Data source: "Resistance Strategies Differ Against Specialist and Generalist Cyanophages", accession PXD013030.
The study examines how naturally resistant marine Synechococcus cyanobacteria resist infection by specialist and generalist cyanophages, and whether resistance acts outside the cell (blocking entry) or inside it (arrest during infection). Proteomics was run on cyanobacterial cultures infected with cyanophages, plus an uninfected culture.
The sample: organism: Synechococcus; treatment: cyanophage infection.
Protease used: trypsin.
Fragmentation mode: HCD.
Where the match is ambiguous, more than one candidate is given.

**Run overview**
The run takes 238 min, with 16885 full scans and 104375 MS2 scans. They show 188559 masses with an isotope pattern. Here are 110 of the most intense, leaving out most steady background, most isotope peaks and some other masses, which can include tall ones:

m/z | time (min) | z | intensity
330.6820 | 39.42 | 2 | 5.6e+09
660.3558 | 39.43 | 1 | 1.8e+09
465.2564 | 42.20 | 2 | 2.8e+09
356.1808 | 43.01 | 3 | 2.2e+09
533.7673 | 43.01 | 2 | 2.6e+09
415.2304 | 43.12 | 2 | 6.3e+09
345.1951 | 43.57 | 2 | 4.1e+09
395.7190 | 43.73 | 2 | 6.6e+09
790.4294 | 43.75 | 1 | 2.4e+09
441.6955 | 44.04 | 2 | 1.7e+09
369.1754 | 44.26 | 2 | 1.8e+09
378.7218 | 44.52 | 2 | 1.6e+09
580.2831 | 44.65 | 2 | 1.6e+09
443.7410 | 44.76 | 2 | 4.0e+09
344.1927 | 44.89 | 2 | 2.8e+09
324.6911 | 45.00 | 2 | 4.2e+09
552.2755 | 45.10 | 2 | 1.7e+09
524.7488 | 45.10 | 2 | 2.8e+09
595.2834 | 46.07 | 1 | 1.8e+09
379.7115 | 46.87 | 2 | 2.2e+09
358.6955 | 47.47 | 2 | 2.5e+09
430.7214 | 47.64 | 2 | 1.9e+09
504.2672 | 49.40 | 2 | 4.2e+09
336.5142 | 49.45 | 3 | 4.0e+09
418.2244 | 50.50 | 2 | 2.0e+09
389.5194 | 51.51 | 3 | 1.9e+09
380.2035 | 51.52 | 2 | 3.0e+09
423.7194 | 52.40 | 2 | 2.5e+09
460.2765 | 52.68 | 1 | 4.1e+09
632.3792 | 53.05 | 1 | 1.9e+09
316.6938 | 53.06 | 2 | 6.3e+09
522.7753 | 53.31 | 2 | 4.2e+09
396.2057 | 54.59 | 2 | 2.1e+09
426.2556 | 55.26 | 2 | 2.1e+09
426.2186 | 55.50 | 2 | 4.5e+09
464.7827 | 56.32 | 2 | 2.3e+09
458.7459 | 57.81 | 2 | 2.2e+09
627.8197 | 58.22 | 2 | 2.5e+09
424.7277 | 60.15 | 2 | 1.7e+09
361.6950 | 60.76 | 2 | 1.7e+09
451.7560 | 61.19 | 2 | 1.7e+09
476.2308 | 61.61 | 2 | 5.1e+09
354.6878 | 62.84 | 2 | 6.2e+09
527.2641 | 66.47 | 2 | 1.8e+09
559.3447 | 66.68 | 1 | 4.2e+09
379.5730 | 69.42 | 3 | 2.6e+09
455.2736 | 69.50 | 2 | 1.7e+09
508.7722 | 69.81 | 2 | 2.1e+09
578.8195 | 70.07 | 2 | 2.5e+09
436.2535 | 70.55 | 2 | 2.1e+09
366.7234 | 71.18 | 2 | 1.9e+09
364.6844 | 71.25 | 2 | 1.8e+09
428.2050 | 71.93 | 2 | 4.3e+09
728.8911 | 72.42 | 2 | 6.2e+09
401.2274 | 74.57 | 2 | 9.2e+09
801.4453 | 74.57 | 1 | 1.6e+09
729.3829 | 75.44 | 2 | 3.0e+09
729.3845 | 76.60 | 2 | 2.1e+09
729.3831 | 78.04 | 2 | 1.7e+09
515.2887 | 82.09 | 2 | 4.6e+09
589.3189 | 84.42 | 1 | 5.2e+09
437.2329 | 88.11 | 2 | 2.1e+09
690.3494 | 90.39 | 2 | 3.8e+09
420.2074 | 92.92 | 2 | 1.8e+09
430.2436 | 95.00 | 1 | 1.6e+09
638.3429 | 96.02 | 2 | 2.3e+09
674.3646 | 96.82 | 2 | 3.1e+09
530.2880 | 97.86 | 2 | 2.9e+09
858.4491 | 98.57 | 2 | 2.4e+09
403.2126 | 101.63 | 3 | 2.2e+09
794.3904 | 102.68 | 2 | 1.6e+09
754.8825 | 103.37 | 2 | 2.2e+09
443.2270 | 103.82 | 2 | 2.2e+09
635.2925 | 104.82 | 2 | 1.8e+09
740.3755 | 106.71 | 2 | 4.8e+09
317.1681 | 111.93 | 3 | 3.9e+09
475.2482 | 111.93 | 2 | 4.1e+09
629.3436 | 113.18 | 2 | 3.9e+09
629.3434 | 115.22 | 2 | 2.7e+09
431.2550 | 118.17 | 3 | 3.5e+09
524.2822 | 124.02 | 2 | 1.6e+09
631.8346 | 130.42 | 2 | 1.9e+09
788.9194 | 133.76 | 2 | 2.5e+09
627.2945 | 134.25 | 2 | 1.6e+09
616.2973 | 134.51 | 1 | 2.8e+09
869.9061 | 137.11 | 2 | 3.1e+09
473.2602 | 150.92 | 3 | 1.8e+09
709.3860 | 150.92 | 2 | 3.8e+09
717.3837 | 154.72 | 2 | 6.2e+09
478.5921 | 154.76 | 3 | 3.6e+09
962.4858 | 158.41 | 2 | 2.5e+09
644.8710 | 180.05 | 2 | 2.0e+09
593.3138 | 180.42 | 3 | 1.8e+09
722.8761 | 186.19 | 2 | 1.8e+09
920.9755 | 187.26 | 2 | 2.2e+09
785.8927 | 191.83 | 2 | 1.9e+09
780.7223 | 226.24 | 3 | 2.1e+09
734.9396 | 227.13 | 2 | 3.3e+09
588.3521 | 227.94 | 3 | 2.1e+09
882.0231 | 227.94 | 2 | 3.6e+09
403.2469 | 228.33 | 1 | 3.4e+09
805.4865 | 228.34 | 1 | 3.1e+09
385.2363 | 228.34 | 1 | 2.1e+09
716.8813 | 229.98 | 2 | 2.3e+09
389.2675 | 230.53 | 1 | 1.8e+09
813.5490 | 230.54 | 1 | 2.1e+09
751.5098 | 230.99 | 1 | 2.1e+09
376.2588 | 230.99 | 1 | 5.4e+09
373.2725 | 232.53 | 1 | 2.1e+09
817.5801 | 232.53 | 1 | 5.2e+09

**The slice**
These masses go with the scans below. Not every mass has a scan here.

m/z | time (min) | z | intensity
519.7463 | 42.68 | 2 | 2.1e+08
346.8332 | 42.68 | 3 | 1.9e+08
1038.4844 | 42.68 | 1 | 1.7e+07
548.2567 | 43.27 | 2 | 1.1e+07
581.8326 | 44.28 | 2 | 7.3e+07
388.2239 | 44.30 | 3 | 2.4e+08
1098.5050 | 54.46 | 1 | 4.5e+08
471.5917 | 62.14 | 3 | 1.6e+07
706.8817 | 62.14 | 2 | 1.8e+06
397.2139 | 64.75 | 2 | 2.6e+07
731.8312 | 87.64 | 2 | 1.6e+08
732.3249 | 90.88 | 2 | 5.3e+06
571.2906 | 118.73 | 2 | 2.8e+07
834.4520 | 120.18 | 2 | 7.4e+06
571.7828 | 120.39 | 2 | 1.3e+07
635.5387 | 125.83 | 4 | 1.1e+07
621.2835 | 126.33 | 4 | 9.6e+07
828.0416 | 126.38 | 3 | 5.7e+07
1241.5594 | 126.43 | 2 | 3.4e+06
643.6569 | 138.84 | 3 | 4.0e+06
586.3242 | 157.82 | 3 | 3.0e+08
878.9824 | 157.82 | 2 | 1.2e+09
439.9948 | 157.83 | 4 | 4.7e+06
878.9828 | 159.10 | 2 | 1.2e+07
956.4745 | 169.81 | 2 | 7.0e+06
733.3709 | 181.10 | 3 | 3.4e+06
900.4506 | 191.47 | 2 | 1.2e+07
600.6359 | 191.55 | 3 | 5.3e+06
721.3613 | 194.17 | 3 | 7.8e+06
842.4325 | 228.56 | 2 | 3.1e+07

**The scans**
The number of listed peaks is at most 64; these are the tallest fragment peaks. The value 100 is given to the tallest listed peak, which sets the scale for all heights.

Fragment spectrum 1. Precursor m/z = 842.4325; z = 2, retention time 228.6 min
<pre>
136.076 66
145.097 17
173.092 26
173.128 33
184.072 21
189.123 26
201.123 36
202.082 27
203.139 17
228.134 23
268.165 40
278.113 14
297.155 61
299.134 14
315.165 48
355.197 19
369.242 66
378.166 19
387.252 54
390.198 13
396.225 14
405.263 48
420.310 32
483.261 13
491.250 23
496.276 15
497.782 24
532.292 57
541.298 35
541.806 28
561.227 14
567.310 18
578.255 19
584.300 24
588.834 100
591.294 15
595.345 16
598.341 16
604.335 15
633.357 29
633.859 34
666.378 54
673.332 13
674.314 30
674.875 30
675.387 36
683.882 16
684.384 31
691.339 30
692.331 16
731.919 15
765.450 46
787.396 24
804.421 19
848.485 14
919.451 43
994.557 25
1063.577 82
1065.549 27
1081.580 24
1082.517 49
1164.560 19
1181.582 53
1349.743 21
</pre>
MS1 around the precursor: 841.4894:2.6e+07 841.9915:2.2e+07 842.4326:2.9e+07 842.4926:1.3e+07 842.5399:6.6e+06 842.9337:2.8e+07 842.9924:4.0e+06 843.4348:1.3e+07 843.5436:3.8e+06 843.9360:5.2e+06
Candidates, best first:
1. TAYNQLLDYVINSLG	0.99
Explained peaks: immonium Y = 136.076; a2 = 145.097; b2 = 173.092; y2 = 189.123; int INS-H2O = 297.155; int INS = 315.165; int DYV = 378.166; y4 = 390.198; int LDYV = 491.250; b5-NH3 = 561.227; b5 = 578.255; b6-H2O = 673.332; b6-NH3 = 674.314; b6 = 691.339; b7-NH3 = 787.396; b7 = 804.421; b8 = 919.451; b9 = 1082.517; b10-NH3 = 1164.560; b10 = 1181.582

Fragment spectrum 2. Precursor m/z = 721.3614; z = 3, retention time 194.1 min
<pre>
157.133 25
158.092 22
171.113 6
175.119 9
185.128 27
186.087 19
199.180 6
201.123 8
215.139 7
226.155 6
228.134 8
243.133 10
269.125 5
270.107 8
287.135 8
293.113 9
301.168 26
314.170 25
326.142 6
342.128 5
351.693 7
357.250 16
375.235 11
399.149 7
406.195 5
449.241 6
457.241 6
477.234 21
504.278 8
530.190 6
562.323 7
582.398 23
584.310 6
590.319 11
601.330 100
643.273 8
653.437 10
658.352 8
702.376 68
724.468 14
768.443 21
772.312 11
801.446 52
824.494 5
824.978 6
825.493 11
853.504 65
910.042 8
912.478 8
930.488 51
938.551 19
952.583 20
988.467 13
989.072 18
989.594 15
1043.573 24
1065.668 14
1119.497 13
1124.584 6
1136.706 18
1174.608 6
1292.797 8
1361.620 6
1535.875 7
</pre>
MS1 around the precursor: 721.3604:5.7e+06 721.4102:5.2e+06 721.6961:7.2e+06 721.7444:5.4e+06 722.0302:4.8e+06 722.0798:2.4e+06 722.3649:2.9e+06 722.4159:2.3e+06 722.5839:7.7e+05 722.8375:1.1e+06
Candidates, best first:
1. ALEYIGPDEMLEVTPESIR	0.99
Explained peaks: a2 = 157.133; y1-NH3 = 158.092; int IG = 171.113; y1 = 175.119; b2 = 185.128; int VT = 201.123; int LE-CO = 215.139; int LE = 243.133; int GPD = 270.107; int EY = 293.113; y5++ = 301.168; b3 = 314.170; int PDE = 342.128; y6++ = 351.693; y3 = 375.235; int GPDE = 399.149; int LEY = 406.195; a4 = 449.241; b4 = 477.234; y4 = 504.278; a5 = 562.323; b5 = 590.319; y5 = 601.330; y6 = 702.376; y7 = 801.446; y8-H2O = 912.478; y8 = 930.488; b9 = 988.467; y9 = 1043.573; b10 = 1119.497; y10 = 1174.608; b12 = 1361.620

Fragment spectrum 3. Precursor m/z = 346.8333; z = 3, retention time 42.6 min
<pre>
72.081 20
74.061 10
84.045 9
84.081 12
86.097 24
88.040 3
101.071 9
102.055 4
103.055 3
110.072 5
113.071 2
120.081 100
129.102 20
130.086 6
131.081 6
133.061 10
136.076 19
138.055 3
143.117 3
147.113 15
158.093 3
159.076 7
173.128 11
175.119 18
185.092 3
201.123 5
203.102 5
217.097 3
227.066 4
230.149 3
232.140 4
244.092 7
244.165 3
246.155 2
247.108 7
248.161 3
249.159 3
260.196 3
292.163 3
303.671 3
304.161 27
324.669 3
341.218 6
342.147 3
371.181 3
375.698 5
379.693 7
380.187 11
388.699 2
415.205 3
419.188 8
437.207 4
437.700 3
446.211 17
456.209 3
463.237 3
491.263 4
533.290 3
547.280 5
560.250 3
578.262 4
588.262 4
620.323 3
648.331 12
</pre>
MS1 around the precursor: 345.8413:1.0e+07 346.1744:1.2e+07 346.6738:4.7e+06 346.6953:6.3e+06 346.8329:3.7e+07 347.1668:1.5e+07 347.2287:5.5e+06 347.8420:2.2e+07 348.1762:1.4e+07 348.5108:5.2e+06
Candidates, best first:
1. FDQTKDER	0.99
Explained peaks: immonium T = 74.061; immonium E-H2O = 84.045; immonium K-NH3 = 84.081; immonium D = 88.040; immonium Q = 101.071; immonium E = 102.055; immonium F = 120.081; y1-NH3 = 158.093; y1 = 175.119; int TK = 230.149; int DQ = 244.092; y2 = 304.161; y5++ = 324.669; y6-H2O++ = 379.693; y6-NH3++ = 380.187; y6++ = 388.699; y3 = 419.188; y7-H2O++ = 437.207; y7-NH3++ = 437.700; y7++ = 446.211; y4 = 547.280; y5 = 648.331

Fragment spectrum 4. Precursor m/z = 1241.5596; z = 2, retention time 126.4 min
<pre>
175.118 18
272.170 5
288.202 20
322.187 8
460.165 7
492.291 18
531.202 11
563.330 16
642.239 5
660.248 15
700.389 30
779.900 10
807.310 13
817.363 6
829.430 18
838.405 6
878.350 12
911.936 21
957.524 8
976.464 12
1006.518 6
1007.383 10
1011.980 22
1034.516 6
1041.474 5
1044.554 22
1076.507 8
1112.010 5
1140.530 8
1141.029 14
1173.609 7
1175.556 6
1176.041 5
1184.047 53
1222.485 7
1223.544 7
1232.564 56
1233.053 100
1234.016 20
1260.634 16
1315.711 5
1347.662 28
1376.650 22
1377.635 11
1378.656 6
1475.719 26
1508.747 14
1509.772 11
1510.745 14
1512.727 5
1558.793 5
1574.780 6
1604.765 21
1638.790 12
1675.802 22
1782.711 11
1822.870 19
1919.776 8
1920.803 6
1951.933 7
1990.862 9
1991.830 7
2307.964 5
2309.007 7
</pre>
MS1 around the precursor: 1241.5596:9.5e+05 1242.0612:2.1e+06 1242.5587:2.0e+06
Candidates, best first:
1. DSGAEAEFAEQSSESKEHAGLFR	0.99
Explained peaks: y1 = 175.118; y2 = 322.187; b5 = 460.165; y4 = 492.291; b6 = 531.202; y5 = 563.330; b7-H2O = 642.239; b7 = 660.248; y6 = 700.389; b8 = 807.310; y7 = 829.430; y15++ = 838.405; b9 = 878.350; y16++ = 911.936; y8 = 957.524; y17++ = 976.464; b10 = 1007.383; y18++ = 1011.980; y9 = 1044.554; y19++ = 1076.507; y20++ = 1112.010; y21++ = 1140.530; y21++ iso1 = 1141.029; y10 = 1173.609; y22++ = 1184.047; b12 = 1222.485; precursor-H2O++ = 1232.564; precursor-NH3++ = 1233.053; y11 = 1260.634; y12 = 1347.662; y13 = 1475.719; y14 = 1604.765; y15 = 1675.802; b17 = 1782.711; y16 = 1822.870; b18 = 1919.776; y17 = 1951.933

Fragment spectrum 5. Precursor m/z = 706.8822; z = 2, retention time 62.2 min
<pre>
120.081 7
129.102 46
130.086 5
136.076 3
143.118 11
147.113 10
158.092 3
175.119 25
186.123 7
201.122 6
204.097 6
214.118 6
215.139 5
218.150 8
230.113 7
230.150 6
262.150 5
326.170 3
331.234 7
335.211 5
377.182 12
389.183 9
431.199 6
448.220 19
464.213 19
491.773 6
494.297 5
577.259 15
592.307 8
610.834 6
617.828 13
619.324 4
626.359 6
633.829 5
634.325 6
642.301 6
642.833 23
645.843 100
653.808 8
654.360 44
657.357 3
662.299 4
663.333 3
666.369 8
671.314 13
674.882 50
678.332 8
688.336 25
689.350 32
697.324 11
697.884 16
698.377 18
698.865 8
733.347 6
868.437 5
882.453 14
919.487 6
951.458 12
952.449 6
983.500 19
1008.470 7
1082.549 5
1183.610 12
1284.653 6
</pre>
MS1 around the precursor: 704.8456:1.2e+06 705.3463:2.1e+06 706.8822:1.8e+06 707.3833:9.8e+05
Candidates, best first:
1. KTTVTGVEM[Oxidation]FRK	0.99
Explained peaks: immonium F = 120.081; y1-H2O = 129.102; y1-NH3 = 130.086; y1 = 147.113; b2 = 230.150; y10++ = 592.307; y11-CH4SO++ = 610.834; b11++ = 633.829; y11-NH3++ = 634.325; y11++ = 642.833; precursor-CH4SO++ = 674.882; precursor-H2O++ = 697.884; precursor-NH3++ = 698.377; y7 = 882.453; y8 = 983.500; y9 = 1082.549; y10 = 1183.610; y11 = 1284.653

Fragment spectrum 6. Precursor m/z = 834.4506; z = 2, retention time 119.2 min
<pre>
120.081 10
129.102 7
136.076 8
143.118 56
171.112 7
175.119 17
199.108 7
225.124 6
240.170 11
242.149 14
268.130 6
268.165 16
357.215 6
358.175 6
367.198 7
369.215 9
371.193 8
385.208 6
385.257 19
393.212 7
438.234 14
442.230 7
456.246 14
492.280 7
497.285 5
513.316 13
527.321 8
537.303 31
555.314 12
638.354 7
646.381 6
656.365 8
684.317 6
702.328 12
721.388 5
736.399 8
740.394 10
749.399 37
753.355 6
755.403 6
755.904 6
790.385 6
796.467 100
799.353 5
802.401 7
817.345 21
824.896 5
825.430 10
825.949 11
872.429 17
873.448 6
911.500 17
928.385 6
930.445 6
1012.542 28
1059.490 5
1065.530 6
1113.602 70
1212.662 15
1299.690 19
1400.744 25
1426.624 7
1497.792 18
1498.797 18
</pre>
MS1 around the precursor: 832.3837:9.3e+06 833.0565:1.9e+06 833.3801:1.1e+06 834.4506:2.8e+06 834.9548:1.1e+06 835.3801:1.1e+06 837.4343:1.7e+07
Candidates, best first:
1. [Carbamidomethyl]-LPTSVTTDPSVQPLR	0.85
2. something unlisted	0.15
Explained peaks: a1 = 143.118; b1 = 171.112; y1 = 175.119; int PT = 199.108; a2 = 240.170; b2 = 268.165; b3 = 369.215; int PTSV = 385.208; y3 = 385.257; b4-H2O = 438.234; b4 = 456.246; y4 = 513.316; a5 = 527.321; b5-H2O = 537.303; b5 = 555.314; b6-H2O = 638.354; b6 = 656.365; y14-H2O++ = 740.394; y14++ = 749.399; y7 = 796.467; precursor-NH3++ = 825.949; b8 = 872.429; y8 = 911.500; y9 = 1012.542; y10 = 1113.602; y11 = 1212.662; y12 = 1299.690; y13 = 1400.744; y14 = 1497.792; y14 iso1 = 1498.797

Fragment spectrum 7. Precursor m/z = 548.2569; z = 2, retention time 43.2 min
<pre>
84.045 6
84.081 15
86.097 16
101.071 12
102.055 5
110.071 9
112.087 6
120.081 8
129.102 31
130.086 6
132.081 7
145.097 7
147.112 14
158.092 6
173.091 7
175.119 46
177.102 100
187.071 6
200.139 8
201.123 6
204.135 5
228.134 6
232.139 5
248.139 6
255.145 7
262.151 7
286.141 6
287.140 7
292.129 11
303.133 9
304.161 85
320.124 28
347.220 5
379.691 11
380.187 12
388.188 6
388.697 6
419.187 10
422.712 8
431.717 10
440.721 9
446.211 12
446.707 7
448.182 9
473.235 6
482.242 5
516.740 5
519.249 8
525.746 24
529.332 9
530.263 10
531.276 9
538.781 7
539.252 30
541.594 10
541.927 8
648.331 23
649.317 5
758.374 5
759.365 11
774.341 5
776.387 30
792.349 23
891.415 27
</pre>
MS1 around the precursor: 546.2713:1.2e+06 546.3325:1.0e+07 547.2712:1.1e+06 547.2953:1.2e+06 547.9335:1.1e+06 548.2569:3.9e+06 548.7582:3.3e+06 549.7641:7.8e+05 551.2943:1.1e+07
Relative to scan 3, the neutral mass is about 57.02 Da heavier. Shared peaks include scan 3's y1, y2, y3, y5, y6++ and y7++.
Candidates, best first:
1. [Carbamidomethyl]-FDQTKDER	0.90
Explained peaks: immonium E-H2O = 84.045; immonium K-NH3 = 84.081; immonium Q = 101.071; immonium E = 102.055; immonium R-NH3 = 112.087; immonium F = 120.081; y1-NH3 = 158.092; y1 = 175.119; a1 = 177.102; a2 = 292.129; y2 = 304.161; b2 = 320.124; y6-H2O++ = 379.691; y6-NH3++ = 380.187; y6++ = 388.697; y3 = 419.187; y7++ = 446.211; b3 = 448.182; int DQTK = 473.235; precursor-H2O++ = 539.252; y5 = 648.331; y6-H2O = 758.374; y6-NH3 = 759.365; b6-H2O = 774.341; y6 = 776.387; b6 = 792.349; y7 = 891.415

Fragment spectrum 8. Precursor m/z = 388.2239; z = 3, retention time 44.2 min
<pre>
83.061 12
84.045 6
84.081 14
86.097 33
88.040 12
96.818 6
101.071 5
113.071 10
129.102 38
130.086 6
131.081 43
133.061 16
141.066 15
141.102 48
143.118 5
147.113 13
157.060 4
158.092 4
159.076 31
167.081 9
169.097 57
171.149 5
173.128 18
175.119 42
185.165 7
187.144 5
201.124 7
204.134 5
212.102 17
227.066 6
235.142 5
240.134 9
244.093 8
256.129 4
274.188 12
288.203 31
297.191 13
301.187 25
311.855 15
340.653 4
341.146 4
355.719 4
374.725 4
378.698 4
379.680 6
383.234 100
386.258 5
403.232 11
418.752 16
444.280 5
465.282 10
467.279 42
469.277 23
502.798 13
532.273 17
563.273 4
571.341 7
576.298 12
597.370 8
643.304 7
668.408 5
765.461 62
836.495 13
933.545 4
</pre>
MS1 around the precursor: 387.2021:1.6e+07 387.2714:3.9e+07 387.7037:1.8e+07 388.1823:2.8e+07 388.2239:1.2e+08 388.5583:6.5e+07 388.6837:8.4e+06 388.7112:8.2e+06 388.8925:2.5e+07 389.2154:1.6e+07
Candidates, best first:
1. ASAPAPAKPAPGK	0.99
Explained peaks: immonium K-NH3 = 84.081; y1-H2O = 129.102; y1-NH3 = 130.086; a2 = 131.081; b2-H2O = 141.066; int AP-CO = 141.102; y1 = 147.113; b2 = 159.076; int AP = 169.097; y2 = 204.134; b3-H2O = 212.102; y5++ = 235.142; int APA = 240.134; int SAP = 256.129; int PAK = 297.191; y3 = 301.187; y10+++ = 311.855; y8++ = 383.234; y9++ = 418.752; int PAPAK = 465.282; y10++ = 467.279; y5 = 469.277; y11++ = 502.798; y6 = 597.370; y7 = 668.408; y8 = 765.461; y9 = 836.495; y10 = 933.545

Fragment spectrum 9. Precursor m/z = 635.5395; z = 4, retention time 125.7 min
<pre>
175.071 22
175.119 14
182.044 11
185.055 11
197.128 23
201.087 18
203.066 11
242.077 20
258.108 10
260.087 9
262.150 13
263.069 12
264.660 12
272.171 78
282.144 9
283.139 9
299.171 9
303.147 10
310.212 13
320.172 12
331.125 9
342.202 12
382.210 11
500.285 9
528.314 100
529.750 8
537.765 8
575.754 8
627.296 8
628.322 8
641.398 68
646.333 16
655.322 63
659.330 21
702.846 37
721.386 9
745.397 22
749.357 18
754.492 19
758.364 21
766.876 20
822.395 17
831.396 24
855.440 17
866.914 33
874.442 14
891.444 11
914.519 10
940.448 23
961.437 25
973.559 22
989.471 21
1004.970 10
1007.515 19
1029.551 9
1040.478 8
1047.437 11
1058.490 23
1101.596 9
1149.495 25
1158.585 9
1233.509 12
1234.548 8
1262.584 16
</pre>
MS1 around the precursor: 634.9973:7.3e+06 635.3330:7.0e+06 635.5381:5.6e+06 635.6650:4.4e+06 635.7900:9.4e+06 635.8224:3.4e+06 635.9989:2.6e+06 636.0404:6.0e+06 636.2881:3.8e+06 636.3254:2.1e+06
Candidates, best first:
1. DSGAEAEFAEQSSESKEH[Carbamidomethyl]AGLFR	0.35
2. DSGAEAEFAEQSSESK[Carbamidomethyl]EHAGLFR	0.25
3. DSGAEAEFAEQSSESKE[Carbamidomethyl]HAGLFR	0.10
4. DSGAEAEFAEQSSE[Carbamidomethyl]SKEHAGLFR	0.05
5. something unlisted	0.25
The site of the modification is ambiguous.
Explained peaks for the first candidate: a2 = 175.071; y1 = 175.119; b2-H2O = 185.055; b2 = 203.066; b3-H2O = 242.077; int GAE = 258.108; b3 = 260.087; b4 = 331.125; y16+++ = 627.296; y11++ = 659.330; y12++ = 702.846; y13-NH3++ = 758.364; y13++ = 766.876; y14-H2O++ = 822.395; y14++ = 831.396; y15++ = 866.914; y16++ = 940.448; y17++ = 1004.970

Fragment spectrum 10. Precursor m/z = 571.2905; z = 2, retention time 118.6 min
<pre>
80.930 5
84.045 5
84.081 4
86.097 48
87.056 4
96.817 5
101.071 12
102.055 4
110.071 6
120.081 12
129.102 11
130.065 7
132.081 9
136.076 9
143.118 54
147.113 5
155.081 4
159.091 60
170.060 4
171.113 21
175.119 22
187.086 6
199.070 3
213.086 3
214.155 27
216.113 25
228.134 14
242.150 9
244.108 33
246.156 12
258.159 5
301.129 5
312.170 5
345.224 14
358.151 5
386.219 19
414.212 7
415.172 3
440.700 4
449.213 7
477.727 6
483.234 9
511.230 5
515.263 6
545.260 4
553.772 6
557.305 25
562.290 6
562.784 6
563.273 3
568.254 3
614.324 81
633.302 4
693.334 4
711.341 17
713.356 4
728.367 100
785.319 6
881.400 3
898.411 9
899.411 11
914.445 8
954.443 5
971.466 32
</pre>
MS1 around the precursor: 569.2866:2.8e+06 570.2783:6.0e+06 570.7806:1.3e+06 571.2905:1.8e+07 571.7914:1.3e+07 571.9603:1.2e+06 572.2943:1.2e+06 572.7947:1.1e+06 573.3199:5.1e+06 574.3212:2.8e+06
Candidates, best first:
1. GLGWNGPDVAR	0.99
Explained peaks: immonium L/I = 86.097; immonium N = 87.056; a2 = 143.118; int GP = 155.081; immonium W = 159.091; b2 = 171.113; y1 = 175.119; int PD = 213.086; int GW-CO = 216.113; b3 = 228.134; int GW = 244.108; y2 = 246.156; int WN = 301.129; y3 = 345.224; int GWN = 358.151; a4 = 386.219; b4 = 414.212; int GWNG = 415.172; y8-NH3++ = 449.213; y9-NH3++ = 477.727; b5-NH3 = 511.230; y5 = 557.305; precursor-H2O++ = 562.290; b6-NH3 = 568.254; y6 = 614.324; y7-NH3 = 711.341; y7 = 728.367; y8 = 914.445; y9-NH3 = 954.443; y9 = 971.466

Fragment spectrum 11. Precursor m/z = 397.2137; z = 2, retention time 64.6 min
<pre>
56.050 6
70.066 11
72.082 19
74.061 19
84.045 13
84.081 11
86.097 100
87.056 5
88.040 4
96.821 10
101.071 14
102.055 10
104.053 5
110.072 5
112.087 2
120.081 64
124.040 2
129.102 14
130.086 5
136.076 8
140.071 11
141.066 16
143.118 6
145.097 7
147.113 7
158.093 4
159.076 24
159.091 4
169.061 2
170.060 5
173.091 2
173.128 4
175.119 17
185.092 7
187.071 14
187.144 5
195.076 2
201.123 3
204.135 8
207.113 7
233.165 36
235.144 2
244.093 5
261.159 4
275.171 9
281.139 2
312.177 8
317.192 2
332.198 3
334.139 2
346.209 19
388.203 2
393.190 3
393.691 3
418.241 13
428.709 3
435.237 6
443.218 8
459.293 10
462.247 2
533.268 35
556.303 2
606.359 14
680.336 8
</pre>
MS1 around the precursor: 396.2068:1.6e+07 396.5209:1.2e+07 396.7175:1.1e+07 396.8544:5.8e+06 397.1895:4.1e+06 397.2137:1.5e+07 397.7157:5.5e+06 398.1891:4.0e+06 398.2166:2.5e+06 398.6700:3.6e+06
Candidates, best first:
1. LFDTAAR	0.98
Explained peaks: immonium T = 74.061; immonium L/I = 86.097; immonium D = 88.040; immonium R-NH3 = 112.087; immonium F = 120.081; int TA-CO = 145.097; y1-NH3 = 158.093; int TA = 173.091; y1 = 175.119; a2 = 233.165; b2 = 261.159; y3 = 317.192; y4 = 418.241; y5 = 533.268; y6 = 680.336

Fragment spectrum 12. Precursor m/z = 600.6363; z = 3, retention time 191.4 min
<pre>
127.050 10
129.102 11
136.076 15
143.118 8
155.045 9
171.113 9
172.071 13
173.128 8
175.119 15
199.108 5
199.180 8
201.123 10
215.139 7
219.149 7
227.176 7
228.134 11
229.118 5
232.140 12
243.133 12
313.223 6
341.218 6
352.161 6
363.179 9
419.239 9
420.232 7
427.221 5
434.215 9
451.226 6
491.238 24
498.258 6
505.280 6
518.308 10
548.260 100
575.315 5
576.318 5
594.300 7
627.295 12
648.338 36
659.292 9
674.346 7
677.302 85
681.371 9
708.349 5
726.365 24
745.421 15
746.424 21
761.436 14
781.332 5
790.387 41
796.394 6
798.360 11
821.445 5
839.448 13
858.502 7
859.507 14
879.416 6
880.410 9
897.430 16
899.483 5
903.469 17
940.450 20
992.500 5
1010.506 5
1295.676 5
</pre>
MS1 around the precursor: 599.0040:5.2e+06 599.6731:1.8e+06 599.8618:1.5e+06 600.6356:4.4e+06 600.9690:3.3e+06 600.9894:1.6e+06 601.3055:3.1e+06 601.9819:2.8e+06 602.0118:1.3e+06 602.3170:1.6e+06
Candidates, best first:
1. GNPTVEAEVLLEGGAMGR	0.99
Explained peaks: b2-NH3 = 155.045; int PT-CO = 171.113; b2 = 172.071; int TV-CO = 173.128; y1 = 175.119; int PT = 199.108; int LL-CO = 199.180; int TV = 201.123; int LE-CO = 215.139; int LL = 227.176; int VE = 229.118; y2 = 232.140; int LE = 243.133; b4-H2O = 352.161; y3 = 363.179; int PTVE = 427.221; y4 = 434.215; b5-H2O = 451.226; y5 = 491.238; int PTVEA = 498.258; y6 = 548.260; int PTVEAE = 627.295; y7-H2O = 659.292; y7 = 677.302; b8-NH3 = 781.332; y8 = 790.387; b8 = 798.360; b9-H2O = 879.416; b9-NH3 = 880.410; b9 = 897.430; y9 = 903.469; b10-H2O = 992.500; b10 = 1010.506

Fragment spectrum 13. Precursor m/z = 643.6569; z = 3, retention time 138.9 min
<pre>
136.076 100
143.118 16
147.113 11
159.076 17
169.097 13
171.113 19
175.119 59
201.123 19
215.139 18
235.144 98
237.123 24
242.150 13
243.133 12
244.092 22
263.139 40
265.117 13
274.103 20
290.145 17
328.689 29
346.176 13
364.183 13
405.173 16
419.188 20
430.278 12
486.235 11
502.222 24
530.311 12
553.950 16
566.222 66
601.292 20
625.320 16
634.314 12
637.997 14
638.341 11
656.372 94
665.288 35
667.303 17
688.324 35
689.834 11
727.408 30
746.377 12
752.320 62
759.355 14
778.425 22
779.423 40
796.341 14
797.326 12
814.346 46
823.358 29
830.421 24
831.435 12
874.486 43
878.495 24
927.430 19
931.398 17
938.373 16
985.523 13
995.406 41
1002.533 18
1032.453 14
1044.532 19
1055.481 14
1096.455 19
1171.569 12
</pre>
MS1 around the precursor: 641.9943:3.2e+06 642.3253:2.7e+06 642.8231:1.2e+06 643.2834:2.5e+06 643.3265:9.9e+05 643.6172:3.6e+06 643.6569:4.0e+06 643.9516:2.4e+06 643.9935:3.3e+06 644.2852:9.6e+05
Candidates, best first:
1. QFHSGEGAIQFAPEAIAR	0.90
Explained peaks: y1 = 175.119; int GAI = 242.150; int GEG = 244.092; int SGE = 274.103; y6++ = 328.689; y4 = 430.278; y6 = 656.372; y7 = 727.408; b8-H2O = 796.341; b8-NH3 = 797.326; b8 = 814.346; b9 = 927.430; y9 = 1002.533; b10 = 1055.481
Probably mixed in: YVTYSAFTGDASVM[Oxidation]EDR, 3+, precursor 643.28. Ions: b2 = 263.139; y2 = 290.145; y3 = 419.188; y4 = 566.222; y5 = 665.288; y6 = 752.320; y7 = 823.358; y9 = 995.406; y10 = 1096.455

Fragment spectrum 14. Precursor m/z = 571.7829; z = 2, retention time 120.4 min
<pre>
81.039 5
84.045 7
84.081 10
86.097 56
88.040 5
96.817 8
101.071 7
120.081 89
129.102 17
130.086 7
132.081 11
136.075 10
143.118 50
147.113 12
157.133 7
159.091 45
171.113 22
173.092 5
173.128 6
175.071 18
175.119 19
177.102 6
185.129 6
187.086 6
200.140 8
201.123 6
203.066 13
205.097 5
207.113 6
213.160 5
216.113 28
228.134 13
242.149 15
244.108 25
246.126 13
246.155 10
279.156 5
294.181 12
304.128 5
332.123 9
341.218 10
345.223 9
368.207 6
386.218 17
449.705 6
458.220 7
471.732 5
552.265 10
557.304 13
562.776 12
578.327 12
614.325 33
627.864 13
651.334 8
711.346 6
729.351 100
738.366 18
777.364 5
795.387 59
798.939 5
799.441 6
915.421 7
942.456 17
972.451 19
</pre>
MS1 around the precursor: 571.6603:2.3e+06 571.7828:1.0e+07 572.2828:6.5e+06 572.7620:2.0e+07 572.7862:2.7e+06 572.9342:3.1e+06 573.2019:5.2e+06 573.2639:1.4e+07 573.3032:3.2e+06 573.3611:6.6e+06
Compared with scan 10, the neutral mass is about 0.98 Da heavier. The peaks in common include that scan's b2, b3, y1, y2, y3, y5 and y6. Shifted by that mass: scan 10's y7 to 729.351, y8 to 915.421, y9 to 972.451.
Candidates, best first:
1. GLGWN[Deamidated]GPDVAR	0.99
Explained peaks: immonium L/I = 86.097; immonium D = 88.040; a2 = 143.118; immonium W = 159.091; b2 = 171.113; y1 = 175.119; a3 = 200.140; int GW-CO = 216.113; b3 = 228.134; int GW = 244.108; y2 = 246.155; y5++ = 279.156; y3 = 345.223; y8-NH3++ = 449.705; y8++ = 458.220; y5 = 557.304; precursor-H2O++ = 562.776; y6 = 614.325; y7-H2O = 711.346; y7 = 729.351; y8 = 915.421; y9 = 972.451

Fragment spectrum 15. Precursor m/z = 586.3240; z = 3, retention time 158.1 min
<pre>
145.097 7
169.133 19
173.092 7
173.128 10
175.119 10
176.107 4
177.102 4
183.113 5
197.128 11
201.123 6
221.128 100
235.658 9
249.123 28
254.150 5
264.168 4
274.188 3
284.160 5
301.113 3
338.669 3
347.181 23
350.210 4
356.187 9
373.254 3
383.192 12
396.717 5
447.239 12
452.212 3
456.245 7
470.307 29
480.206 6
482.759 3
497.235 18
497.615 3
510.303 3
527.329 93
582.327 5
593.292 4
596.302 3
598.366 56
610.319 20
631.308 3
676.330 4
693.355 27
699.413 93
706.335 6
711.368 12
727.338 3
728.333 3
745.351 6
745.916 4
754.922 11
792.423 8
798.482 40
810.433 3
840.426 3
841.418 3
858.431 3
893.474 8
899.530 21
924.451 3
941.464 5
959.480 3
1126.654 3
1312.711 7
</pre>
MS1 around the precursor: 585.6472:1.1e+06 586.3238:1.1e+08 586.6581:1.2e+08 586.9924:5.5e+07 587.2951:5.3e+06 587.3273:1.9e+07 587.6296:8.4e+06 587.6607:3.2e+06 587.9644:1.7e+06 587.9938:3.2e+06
Candidates, best first:
1. TFPVGENLTVTAGPVVR	0.99
Explained peaks: int TA-CO = 145.097; int PV-CO = 169.133; int TA = 173.092; int TV-CO = 173.128; y1 = 175.119; int TV-H2O = 183.113; int PV = 197.128; int TV = 201.123; a2 = 221.128; y4++ = 235.658; b2 = 249.123; int PVG = 254.150; y5++ = 264.168; y2 = 274.188; int GEN = 301.113; y7++ = 350.210; y3 = 373.254; int PVGE = 383.192; y4 = 470.307; int PVGEN = 497.235; y5-NH3 = 510.303; y5 = 527.329; y6 = 598.366; int PVGENL = 610.319; b6 = 631.308; y7 = 699.413; b7-H2O = 727.338; b7 = 745.351; y15-H2O++ = 745.916; y15++ = 754.922; y8 = 798.482; b8-H2O = 840.426; b8 = 858.431; y9 = 899.530; b9-H2O = 941.464; b9 = 959.480; y11 = 1126.654; y13 = 1312.711

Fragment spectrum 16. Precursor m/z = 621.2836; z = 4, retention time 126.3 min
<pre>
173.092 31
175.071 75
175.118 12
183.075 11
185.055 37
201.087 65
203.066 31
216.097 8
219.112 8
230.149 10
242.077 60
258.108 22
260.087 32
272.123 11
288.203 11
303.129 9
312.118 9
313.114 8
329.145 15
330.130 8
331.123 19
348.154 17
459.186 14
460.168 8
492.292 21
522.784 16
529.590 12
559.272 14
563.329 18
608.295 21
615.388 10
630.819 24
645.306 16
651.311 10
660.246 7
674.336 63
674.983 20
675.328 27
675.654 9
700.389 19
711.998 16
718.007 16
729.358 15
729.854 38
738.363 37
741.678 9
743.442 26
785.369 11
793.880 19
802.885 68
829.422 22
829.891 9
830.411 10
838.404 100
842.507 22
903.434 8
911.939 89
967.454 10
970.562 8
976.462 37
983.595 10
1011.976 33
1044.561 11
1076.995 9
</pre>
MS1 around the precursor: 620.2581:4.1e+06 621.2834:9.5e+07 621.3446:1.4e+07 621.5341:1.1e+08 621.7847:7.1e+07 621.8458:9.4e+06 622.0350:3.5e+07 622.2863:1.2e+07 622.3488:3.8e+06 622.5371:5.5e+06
The same neutral mass as scan 4, in a different charge state and at about the same time. Shared peaks include that scan's y4, y5, y6, y9, y15++, y16++, y17++ and y18++.
Candidates, best first:
1. DSGAEAEFAEQSSESKEHAGLFR	0.99
Explained peaks: a2 = 175.071; y1 = 175.118; b2-H2O = 185.055; b2 = 203.066; int QS = 216.097; int FA = 219.112; b3-H2O = 242.077; int EQ = 258.108; b3 = 260.087; a4 = 303.129; int EAE-H2O = 312.118; b4-H2O = 313.114; int AEQ = 329.145; int EAE = 330.130; b4 = 331.123; int AEF = 348.154; b5 = 460.168; y4 = 492.292; y9++ = 522.784; y15+++ = 559.272; y5 = 563.329; y16+++ = 608.295; y11++ = 630.819; y17+++ = 651.311; b7 = 660.246; y12++ = 674.336; y18+++ = 674.983; y6 = 700.389; y19+++ = 718.007; y13-H2O++ = 729.358; y13-NH3++ = 729.854; y13++ = 738.363; y20+++ = 741.678; y14-H2O++ = 793.880; y14++ = 802.885; y15-NH3++ = 829.891; y15++ = 838.404; y16++ = 911.939; y17-H2O++ = 967.454; y17++ = 976.462; y18++ = 1011.976; y9 = 1044.561
Probably mixed in: AEAQVQLVDLR, 2+, precursor 621.35. Ions: b2 = 201.087; b3 = 272.123; y2 = 288.203; y6 = 743.442; y7 = 842.507; y8 = 970.562

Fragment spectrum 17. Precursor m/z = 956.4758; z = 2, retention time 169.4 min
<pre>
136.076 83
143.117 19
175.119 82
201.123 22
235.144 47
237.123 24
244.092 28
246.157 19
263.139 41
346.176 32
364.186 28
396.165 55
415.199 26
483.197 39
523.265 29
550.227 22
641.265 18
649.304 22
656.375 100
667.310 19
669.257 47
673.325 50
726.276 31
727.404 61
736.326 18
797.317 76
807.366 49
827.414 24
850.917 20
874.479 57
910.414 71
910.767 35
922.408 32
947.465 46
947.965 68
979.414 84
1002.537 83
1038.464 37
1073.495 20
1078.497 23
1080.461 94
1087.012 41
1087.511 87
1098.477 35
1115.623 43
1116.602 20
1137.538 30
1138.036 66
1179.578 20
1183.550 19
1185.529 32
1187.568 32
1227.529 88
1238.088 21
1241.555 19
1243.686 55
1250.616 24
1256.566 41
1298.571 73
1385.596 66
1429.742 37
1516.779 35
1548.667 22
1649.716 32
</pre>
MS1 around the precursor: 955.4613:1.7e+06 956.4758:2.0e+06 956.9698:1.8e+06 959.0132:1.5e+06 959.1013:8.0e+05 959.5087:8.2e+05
Relative to scan 13, this peptide measures about 17.01 Da lighter. The peaks in common include that scan's y1, y6, y7 and y9. Shifted by that mass: that scan's b8 to 797.317, b9 to 910.414, b10 to 1038.464.
Candidates, best first:
1. [Gln->pyro-Glu]-QFHSGEGAIQFAPEAIAR	0.90
Explained peaks: y1 = 175.119; int GEG = 244.092; y2 = 246.157; b3 = 396.165; b4 = 483.197; a6 = 641.265; y6 = 656.375; b6 = 669.257; b7 = 726.276; y7 = 727.404; b8 = 797.317; y16++ = 827.414; y8 = 874.479; b9 = 910.414; precursor-H2O++ = 947.465; precursor-NH3++ = 947.965; y9 = 1002.537; b10 = 1038.464; y10 = 1115.623; b11 = 1185.529; y12 = 1243.686; b12 = 1256.566; y14 = 1429.742; y15 = 1516.779

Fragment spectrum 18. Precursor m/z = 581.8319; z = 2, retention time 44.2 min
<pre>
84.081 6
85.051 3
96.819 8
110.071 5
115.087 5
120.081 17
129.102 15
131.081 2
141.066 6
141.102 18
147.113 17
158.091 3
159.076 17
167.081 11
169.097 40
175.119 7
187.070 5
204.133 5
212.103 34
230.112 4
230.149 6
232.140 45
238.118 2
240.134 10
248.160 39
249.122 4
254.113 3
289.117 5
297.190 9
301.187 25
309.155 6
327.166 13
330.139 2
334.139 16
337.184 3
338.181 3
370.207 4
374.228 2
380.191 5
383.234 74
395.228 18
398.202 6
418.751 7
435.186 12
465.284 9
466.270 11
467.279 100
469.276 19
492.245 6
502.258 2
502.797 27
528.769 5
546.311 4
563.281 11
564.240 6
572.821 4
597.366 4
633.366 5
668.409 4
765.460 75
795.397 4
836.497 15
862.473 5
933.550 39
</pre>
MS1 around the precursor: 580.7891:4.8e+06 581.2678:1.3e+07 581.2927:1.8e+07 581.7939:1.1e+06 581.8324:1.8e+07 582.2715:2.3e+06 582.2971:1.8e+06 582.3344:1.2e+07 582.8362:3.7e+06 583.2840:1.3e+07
Same neutral mass as scan 8, in a different charge state and at about the same time. Recurring here: that scan's y7, y8, y8++, y9, y9++, y10, y10++ and y11++.
Candidates, best first:
1. ASAPAPAKPAPGK	0.99
Explained peaks: immonium K-NH3 = 84.081; y1-H2O = 129.102; a2 = 131.081; b2-H2O = 141.066; int AP-CO = 141.102; y1 = 147.113; b2 = 159.076; int AP = 169.097; y2 = 204.133; b3-H2O = 212.103; b3 = 230.112; int APA = 240.134; int PAK = 297.190; y3 = 301.187; b4-H2O = 309.155; b4 = 327.166; int APAP = 337.184; a5 = 370.207; b5-H2O = 380.191; y8++ = 383.234; b5 = 398.202; y9++ = 418.751; int PAPAK = 465.284; y10++ = 467.279; y5 = 469.276; y11++ = 502.797; y12++ = 546.311; precursor-H2O++ = 572.821; y6 = 597.366; y7 = 668.409; y8 = 765.460; y9 = 836.497; b10 = 862.473; y10 = 933.550

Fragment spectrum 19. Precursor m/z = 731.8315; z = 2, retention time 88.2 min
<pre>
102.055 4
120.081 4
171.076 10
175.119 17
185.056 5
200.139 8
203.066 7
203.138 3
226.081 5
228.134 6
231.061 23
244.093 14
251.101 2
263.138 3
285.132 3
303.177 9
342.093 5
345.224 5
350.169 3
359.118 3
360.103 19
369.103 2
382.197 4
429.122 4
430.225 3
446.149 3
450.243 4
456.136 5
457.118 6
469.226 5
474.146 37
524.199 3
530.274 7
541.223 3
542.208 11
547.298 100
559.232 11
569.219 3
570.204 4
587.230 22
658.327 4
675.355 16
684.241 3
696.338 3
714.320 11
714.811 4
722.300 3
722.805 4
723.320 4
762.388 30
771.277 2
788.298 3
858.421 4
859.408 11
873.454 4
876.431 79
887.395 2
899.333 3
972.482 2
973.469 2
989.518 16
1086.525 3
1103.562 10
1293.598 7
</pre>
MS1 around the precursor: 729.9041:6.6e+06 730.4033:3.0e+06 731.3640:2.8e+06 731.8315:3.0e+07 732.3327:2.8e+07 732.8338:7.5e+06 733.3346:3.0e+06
Candidates, best first:
1. DDENINSQPFQR	0.99
Explained peaks: immonium E = 102.055; immonium F = 120.081; y1 = 175.119; int NI-CO = 200.139; a2 = 203.066; int EN-H2O = 226.081; int NI = 228.134; b2 = 231.061; int EN = 244.093; y2 = 303.177; b3-H2O = 342.093; int DEN = 359.118; b3 = 360.103; a4 = 446.149; y3 = 450.243; b4-H2O = 456.136; b4-NH3 = 457.118; b4 = 474.146; y4-NH3 = 530.274; y4 = 547.298; a5 = 559.232; b5-H2O = 569.219; b5-NH3 = 570.204; b5 = 587.230; y5-NH3 = 658.327; y5 = 675.355; b6-NH3 = 684.241; precursor-NH3++ = 723.320; y6 = 762.388; b7-NH3 = 771.277; b7 = 788.298; y7-H2O = 858.421; y7-NH3 = 859.408; y7 = 876.431; b8-NH3 = 899.333; y8-NH3 = 972.482; y8 = 989.518; y9-NH3 = 1086.525; y9 = 1103.562

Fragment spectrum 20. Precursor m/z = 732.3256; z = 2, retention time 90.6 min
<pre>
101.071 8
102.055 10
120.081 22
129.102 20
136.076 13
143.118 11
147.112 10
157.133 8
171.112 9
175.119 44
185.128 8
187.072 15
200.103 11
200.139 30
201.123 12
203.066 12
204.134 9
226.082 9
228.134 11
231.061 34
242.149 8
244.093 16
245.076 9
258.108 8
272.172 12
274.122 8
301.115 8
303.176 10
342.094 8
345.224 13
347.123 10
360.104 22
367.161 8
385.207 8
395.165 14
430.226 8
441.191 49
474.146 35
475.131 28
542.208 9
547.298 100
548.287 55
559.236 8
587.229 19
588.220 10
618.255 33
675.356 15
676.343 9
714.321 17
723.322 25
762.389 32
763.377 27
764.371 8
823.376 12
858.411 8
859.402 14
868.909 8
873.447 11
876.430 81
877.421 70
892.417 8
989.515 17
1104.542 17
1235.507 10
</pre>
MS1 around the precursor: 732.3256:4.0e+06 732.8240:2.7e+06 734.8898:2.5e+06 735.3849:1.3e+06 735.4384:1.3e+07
Compared with scan 19, the neutral mass is about 0.99 Da heavier. The peaks in common include scan 19's b3, y1, y2, y4, y5, y6, y7 and y8. Moved by the same mass: scan 19's b4 to 475.131, b5 to 588.220, y9 to 1104.542.
Candidates, best first:
1. DDEN[Deamidated]INSQPFQR	0.98
Explained peaks: immonium Q = 101.071; immonium E = 102.055; immonium F = 120.081; y1 = 175.119; int IN-CO = 200.139; a2 = 203.066; int IN = 228.134; b2 = 231.061; int DE = 245.076; y2 = 303.176; b3-H2O = 342.094; b3 = 360.104; b4 = 475.131; y4 = 547.298; b5 = 588.220; y5 = 675.356; precursor-H2O++ = 723.322; y6 = 762.389; y7-NH3 = 859.402; y7 = 876.430; y8 = 989.515; y9 = 1104.542

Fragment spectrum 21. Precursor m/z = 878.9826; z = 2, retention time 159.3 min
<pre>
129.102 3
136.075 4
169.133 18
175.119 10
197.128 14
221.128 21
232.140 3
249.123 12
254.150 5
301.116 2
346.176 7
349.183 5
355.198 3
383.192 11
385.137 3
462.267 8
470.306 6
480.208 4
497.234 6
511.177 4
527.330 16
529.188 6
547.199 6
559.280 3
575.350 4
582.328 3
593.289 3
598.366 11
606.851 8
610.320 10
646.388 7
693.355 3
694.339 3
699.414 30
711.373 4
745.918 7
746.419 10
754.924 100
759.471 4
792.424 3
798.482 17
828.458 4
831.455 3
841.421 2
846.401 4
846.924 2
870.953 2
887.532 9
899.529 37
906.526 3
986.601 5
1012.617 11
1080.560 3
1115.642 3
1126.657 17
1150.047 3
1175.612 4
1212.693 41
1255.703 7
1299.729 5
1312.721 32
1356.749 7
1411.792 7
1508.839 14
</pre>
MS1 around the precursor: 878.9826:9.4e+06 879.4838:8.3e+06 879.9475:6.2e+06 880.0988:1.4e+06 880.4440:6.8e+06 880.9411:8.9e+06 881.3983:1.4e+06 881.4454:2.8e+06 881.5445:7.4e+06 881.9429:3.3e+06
Same neutral mass as scan 15, at another charge. The peaks in common include scan 15's y5, y6, y7, y8, y9, y11, y13 and y15++.
Candidates, best first:
1. TFPVGENLTVTAGPVVR	0.99
Explained peaks: int PV-CO = 169.133; y1 = 175.119; int PV = 197.128; a2 = 221.128; b2 = 249.123; int PVG = 254.150; int GEN = 301.116; b3 = 346.176; int PVGE = 383.192; y4 = 470.306; int PVGEN = 497.234; y5 = 527.330; y6 = 598.366; int PVGENL = 610.320; y7 = 699.414; y15-H2O++ = 745.918; y15-H2O++ iso1 = 746.419; y15++ = 754.924; y8 = 798.482; y16++ = 828.458; y9 = 899.529; y10 = 1012.617; y11 = 1126.657; y12 = 1255.703; y13 = 1312.721; y14 = 1411.792; y15 = 1508.839

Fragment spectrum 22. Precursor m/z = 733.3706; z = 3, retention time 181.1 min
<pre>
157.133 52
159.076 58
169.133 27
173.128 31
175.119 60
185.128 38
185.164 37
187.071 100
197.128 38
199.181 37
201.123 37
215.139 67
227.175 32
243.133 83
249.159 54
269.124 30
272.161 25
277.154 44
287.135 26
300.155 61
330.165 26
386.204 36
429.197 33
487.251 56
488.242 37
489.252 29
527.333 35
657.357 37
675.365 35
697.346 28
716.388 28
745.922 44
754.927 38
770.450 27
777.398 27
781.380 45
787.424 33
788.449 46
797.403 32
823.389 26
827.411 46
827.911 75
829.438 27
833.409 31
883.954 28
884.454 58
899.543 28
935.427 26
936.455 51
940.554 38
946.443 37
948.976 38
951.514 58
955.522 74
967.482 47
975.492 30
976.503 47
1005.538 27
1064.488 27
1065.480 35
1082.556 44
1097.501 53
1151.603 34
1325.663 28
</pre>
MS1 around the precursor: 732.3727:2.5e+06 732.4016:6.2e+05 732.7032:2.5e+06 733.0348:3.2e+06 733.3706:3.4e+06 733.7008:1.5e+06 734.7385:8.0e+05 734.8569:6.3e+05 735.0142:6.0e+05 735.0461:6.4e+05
Candidates, best first:
1. GELEITDLNQMYLDDGKLK via the M+3 peak	0.90
Explained peaks: a2 = 159.076; b2 = 187.071; a3 = 272.161; b3 = 300.155; int ITD = 330.165; b4 = 429.197; y6-H2O = 657.357; y6 = 675.365; y7 = 788.449; y14++ = 827.411; y14++ iso1 = 827.911; y15++ = 883.954; y15++ iso1 = 884.454; y8 = 951.514; y9 = 1082.556

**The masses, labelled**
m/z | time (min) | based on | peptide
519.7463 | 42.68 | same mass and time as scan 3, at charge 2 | FDQTKDER
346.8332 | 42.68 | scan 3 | FDQTKDER
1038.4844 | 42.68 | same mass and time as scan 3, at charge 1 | FDQTKDER
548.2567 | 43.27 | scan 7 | [Carbamidomethyl]-FDQTKDER
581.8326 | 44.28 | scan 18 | ASAPAPAKPAPGK
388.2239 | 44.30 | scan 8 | ASAPAPAKPAPGK
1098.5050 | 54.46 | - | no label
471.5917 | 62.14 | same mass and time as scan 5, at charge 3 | KTTVTGVEM[Oxidation]FRK
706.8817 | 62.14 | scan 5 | KTTVTGVEM[Oxidation]FRK
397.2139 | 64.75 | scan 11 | LFDTAAR
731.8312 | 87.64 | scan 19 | DDENINSQPFQR
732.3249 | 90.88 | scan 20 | DDEN[Deamidated]INSQPFQR
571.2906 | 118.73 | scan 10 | GLGWNGPDVAR
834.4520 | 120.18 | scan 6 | [Carbamidomethyl]-LPTSVTTDPSVQPLR
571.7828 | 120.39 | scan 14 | GLGWN[Deamidated]GPDVAR
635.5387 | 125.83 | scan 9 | DSGAEAEFAEQSSESKEH[Carbamidomethyl]AGLFR (only a guess)
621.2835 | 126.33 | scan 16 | DSGAEAEFAEQSSESKEHAGLFR
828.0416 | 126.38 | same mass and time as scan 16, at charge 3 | DSGAEAEFAEQSSESKEHAGLFR
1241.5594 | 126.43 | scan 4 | DSGAEAEFAEQSSESKEHAGLFR
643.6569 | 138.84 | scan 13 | QFHSGEGAIQFAPEAIAR
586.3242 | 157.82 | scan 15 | TFPVGENLTVTAGPVVR
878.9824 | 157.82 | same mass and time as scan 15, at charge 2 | TFPVGENLTVTAGPVVR
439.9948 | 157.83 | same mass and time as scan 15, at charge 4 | TFPVGENLTVTAGPVVR
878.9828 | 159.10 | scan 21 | TFPVGENLTVTAGPVVR
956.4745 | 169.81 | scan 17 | [Gln->pyro-Glu]-QFHSGEGAIQFAPEAIAR
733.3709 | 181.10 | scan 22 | GELEITDLNQMYLDDGKLK via the M+3 peak
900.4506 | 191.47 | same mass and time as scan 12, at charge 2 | GNPTVEAEVLLEGGAMGR
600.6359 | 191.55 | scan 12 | GNPTVEAEVLLEGGAMGR
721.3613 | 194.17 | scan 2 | ALEYIGPDEMLEVTPESIR
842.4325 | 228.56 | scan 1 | TAYNQLLDYVINSLG